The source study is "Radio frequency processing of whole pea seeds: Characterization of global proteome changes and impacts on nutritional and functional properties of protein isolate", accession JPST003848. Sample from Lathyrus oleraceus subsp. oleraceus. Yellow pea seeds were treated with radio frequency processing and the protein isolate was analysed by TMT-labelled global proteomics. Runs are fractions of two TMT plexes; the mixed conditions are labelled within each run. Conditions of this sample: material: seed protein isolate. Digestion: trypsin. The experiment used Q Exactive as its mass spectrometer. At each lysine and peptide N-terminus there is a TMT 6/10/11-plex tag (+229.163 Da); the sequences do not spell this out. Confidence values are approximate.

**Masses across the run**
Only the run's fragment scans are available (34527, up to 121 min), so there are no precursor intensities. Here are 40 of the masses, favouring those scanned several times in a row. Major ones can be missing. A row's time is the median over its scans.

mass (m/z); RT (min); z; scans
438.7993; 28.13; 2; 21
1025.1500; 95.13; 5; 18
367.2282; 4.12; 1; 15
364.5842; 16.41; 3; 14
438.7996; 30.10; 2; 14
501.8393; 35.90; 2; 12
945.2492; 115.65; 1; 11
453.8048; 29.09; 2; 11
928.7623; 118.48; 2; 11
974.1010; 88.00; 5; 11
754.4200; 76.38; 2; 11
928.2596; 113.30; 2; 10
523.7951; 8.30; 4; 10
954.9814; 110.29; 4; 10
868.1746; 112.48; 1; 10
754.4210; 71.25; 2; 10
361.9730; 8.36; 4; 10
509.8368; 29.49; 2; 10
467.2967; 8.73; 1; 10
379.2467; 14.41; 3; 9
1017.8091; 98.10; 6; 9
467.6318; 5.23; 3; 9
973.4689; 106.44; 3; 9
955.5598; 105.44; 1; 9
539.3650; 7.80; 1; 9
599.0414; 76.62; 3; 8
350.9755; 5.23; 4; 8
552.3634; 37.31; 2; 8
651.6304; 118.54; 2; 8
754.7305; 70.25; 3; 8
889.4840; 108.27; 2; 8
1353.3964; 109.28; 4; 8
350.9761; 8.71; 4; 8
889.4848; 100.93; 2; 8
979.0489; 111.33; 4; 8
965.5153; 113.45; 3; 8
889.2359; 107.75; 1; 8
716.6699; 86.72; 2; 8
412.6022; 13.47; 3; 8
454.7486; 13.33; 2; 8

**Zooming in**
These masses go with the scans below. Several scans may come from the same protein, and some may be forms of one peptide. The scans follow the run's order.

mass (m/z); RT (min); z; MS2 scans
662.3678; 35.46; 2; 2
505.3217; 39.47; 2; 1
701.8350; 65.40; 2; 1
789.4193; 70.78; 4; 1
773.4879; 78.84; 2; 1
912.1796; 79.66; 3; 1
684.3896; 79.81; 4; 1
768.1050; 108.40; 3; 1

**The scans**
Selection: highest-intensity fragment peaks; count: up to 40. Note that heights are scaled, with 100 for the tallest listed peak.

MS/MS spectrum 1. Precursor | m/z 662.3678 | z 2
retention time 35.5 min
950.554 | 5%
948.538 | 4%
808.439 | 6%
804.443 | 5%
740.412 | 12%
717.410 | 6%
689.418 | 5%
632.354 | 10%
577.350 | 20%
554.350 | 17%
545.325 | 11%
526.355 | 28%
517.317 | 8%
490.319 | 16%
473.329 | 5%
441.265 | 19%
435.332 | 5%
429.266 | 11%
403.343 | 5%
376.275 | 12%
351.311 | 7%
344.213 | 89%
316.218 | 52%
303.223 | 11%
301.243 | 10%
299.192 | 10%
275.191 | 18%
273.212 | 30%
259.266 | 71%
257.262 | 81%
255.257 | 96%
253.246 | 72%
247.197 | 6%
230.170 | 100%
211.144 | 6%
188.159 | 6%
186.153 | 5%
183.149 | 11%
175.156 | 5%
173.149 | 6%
Hits: unknown

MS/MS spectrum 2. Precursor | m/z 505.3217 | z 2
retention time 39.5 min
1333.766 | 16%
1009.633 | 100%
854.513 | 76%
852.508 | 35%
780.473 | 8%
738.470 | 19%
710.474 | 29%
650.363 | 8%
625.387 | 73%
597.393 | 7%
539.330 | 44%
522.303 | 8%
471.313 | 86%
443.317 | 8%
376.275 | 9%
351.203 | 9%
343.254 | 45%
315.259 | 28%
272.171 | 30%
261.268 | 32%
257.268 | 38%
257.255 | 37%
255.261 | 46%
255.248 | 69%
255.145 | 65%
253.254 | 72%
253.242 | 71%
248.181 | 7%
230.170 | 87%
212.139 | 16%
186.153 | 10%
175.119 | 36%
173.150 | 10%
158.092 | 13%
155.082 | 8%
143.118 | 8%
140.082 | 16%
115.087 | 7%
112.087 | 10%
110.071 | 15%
Hits:
#1 LQPGIPR	near certain
Protein: asparagine--tRNA ligase (KIW84_070547, A0A9D4VGH7)
Peak annotations:
  175.119 y1
  272.171 y2
  539.330 y5
  343.254 b1
  471.313 b2
  625.387 b4
  738.470 b5
  158.092 y1-NH3
  255.145 y2-NH3
  522.303 y5-NH3
  650.363 y6-NH3
  315.259 a1
  443.317 a2
  597.393 a4
  710.474 a5
  1009.633 p
  112.087 immonium R-NH3
  230.170 cleaved tag

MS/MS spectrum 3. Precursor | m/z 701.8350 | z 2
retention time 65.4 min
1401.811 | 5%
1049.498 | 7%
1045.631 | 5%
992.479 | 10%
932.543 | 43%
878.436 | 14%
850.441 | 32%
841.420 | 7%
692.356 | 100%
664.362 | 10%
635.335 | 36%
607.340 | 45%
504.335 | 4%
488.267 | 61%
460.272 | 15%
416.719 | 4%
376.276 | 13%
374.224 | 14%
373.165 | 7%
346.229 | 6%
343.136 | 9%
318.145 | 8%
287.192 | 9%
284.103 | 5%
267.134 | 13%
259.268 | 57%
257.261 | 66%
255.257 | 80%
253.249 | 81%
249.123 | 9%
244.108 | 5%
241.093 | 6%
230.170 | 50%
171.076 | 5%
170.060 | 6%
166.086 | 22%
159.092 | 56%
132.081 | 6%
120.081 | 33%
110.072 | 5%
Hits:
#1 GSNFGWNGSTF	near certain
Protein: Phenylpyruvate tautomerase (KIW84_076784, A0A9D5A2T7)
Peak annotations:
  166.086 y1
  267.134 y2
  287.192 b1
  374.224 b2
  488.267 b3
  635.335 b4
  692.356 b5
  878.436 b6
  992.479 b7
  1049.498 b8
  249.123 y2-H2O
  346.229 a2
  460.272 a3
  607.340 a4
  664.362 a5
  850.441 a6
  244.108 int. GW
  120.081 immonium F
  159.092 immonium W
  230.170 cleaved tag

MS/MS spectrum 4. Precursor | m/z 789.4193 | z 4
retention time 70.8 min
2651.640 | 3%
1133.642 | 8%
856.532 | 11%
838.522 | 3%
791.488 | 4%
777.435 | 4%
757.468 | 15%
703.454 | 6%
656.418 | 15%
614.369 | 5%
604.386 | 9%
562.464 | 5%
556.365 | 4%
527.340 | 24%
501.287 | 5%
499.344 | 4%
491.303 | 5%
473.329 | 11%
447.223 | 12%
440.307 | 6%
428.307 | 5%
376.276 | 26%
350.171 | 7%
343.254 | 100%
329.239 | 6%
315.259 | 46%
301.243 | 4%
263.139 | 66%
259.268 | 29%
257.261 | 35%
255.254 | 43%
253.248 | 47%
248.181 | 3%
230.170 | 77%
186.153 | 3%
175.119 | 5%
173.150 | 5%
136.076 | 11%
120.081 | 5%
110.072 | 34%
Hits:
#1 VVLDTVYNHLQGNGPFDEHSVLDK	very likely
Protein: Pullulanase 1 (KIW84_064685, A0A9D4WD95)
Peak annotations:
  376.276 y1
  491.303 y2
  604.386 y3
  703.454 y4
  329.239 b1
  428.307 b2
  656.418 b4
  757.468 b5
  856.532 b6
  1133.642 b8
  838.522 b6-H2O
  301.243 a1
  110.072 immonium H
  120.081 immonium F
  136.076 immonium Y
  230.170 cleaved tag

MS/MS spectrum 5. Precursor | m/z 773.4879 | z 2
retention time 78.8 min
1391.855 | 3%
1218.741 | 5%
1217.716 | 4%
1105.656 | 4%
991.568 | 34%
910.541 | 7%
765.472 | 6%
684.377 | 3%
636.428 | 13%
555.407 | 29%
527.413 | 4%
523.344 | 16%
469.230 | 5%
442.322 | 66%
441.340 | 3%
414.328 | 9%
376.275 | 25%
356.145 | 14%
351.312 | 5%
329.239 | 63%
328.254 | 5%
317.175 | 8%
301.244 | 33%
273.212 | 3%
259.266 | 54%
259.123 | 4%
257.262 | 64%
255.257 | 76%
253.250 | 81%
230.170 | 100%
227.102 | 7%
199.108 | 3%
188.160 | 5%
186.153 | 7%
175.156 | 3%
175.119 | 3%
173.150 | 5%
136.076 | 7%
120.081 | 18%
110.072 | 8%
Hits:
#1 VLLPEELFK	near certain
Protein: FAS1 domain-containing protein (KIW84_054729, A0A9D4WYP2)
Peak annotations:
  376.275 y1
  523.344 y2
  636.428 y3
  765.472 y4
  991.568 y6
  329.239 b1
  442.322 b2
  555.407 b3
  910.541 b6
  301.244 a1
  414.328 a2
  527.413 a3
  199.108 int. PE-CO
  227.102 int. PE
  356.145 int. PEE
  469.230 int. LPEE
  120.081 immonium F
  230.170 cleaved tag

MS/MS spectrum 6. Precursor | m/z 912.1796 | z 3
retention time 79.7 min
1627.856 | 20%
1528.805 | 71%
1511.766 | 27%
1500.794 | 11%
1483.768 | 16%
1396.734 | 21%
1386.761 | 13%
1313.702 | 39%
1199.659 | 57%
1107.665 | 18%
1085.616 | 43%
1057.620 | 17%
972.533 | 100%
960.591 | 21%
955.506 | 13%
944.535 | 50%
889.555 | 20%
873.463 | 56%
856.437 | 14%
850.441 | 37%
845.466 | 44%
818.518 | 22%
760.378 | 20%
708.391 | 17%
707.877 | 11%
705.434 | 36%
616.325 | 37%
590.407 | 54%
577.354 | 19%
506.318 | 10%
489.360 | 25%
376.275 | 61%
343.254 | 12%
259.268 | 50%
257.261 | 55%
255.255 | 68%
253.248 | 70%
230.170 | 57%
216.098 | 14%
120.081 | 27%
Hits:
#1 RDDGSLVINNTNVFAALDTLK	near certain
Protein: Uncharacterized protein (KIW84_050953, A0A9D5ACU2)
Peak annotations:
  376.275 y1
  489.360 y2
  590.407 y3
  705.434 y4
  818.518 y5
  889.555 y6
  960.591 y7
  1107.665 y8
  616.325 b3
  760.378 b5
  873.463 b6
  972.533 b7
  1085.616 b8
  1199.659 b9
  1313.702 b10
  707.877 b11++
  1627.856 b13
  856.437 b6-NH3
  955.506 b7-NH3
  1396.734 b11-H2O
  1511.766 b12-NH3
  845.466 a6
  944.535 a7
  1057.620 a8
  216.098 int. NT
  120.081 immonium F
  230.170 cleaved tag

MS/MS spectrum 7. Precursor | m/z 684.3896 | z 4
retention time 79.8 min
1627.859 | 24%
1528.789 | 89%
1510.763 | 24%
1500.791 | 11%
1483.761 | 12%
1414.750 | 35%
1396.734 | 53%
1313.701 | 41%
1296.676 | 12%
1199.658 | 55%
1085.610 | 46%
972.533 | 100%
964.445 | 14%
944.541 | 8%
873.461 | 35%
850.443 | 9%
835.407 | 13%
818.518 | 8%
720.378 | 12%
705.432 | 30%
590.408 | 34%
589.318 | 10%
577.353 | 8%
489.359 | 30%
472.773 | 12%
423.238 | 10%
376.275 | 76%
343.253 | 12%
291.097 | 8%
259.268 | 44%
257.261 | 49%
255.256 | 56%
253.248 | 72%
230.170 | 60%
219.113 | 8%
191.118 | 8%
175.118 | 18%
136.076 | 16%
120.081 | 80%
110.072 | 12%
The same neutral mass as scan 6, at another charge and at about the same time. The peaks in common include scan 6's b9, b10, b13, y1, y2, y3, y4 and y5.
Hits:
#1 RDDGSLVINNTNVFAALDTLK	very likely
Protein: Uncharacterized protein (KIW84_050953, A0A9D5ACU2)
Peak annotations:
  376.275 y1
  489.359 y2
  590.408 y3
  705.432 y4
  818.518 y5
  873.461 b6
  972.533 b7
  1085.610 b8
  1199.658 b9
  1313.701 b10
  1414.750 b11
  1528.789 b12
  1627.859 b13
  1296.676 b10-NH3
  1396.734 b11-H2O
  944.541 a7
  1500.791 a12
  191.118 int. FA-CO
  219.113 int. FA
  120.081 immonium F
  230.170 cleaved tag

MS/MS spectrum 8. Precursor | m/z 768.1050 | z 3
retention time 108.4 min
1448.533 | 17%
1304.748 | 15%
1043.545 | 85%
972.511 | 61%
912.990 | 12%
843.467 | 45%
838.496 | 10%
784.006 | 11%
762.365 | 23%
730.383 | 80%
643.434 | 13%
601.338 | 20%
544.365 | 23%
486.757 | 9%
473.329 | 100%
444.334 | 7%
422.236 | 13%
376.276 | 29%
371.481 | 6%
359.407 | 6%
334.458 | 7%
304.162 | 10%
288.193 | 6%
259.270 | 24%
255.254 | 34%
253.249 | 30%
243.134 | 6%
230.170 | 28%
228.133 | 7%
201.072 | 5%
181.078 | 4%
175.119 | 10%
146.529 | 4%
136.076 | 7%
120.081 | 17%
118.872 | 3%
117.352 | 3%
Hits:
#1 ELEELEALLADFGVAPK	near certain
Protein: Uncharacterized protein (KIW84_050953, A0A9D5ACU2)
Peak annotations:
  376.276 y1
  473.329 y2
  544.365 y3
  643.434 y4
  601.338 b3
  730.383 b4
  843.467 b5
  972.511 b6
  1043.545 b7
  228.133 int. GVA
  243.134 int. LE
  120.081 immonium F
  230.170 cleaved tag

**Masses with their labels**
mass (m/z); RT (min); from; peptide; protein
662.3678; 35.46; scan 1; not assigned; -
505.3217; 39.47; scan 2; LQPGIPR; asparagine--tRNA ligase (A0A9D4VGH7)
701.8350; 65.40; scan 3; GSNFGWNGSTF; Phenylpyruvate tautomerase (A0A9D5A2T7)
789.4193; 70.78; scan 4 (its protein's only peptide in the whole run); VVLDTVYNHLQGNGPFDEHSVLDK; Pullulanase 1 (A0A9D4WD95) (rests on one peptide)
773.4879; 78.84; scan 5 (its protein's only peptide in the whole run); VLLPEELFK; FAS1 domain-containing protein (A0A9D4WYP2) (rests on one peptide)
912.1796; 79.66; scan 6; RDDGSLVINNTNVFAALDTLK; Uncharacterized protein (A0A9D5ACU2)
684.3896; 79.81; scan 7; RDDGSLVINNTNVFAALDTLK; Uncharacterized protein (A0A9D5ACU2)
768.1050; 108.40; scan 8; ELEELEALLADFGVAPK; Uncharacterized protein (A0A9D5ACU2)

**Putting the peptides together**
- Scans 6, 7 and 8: 2 peptides of Uncharacterized protein (KIW84_050953, A0A9D5ACU2). These scans cover residues 8-28 and 164-180 of its 320 residues.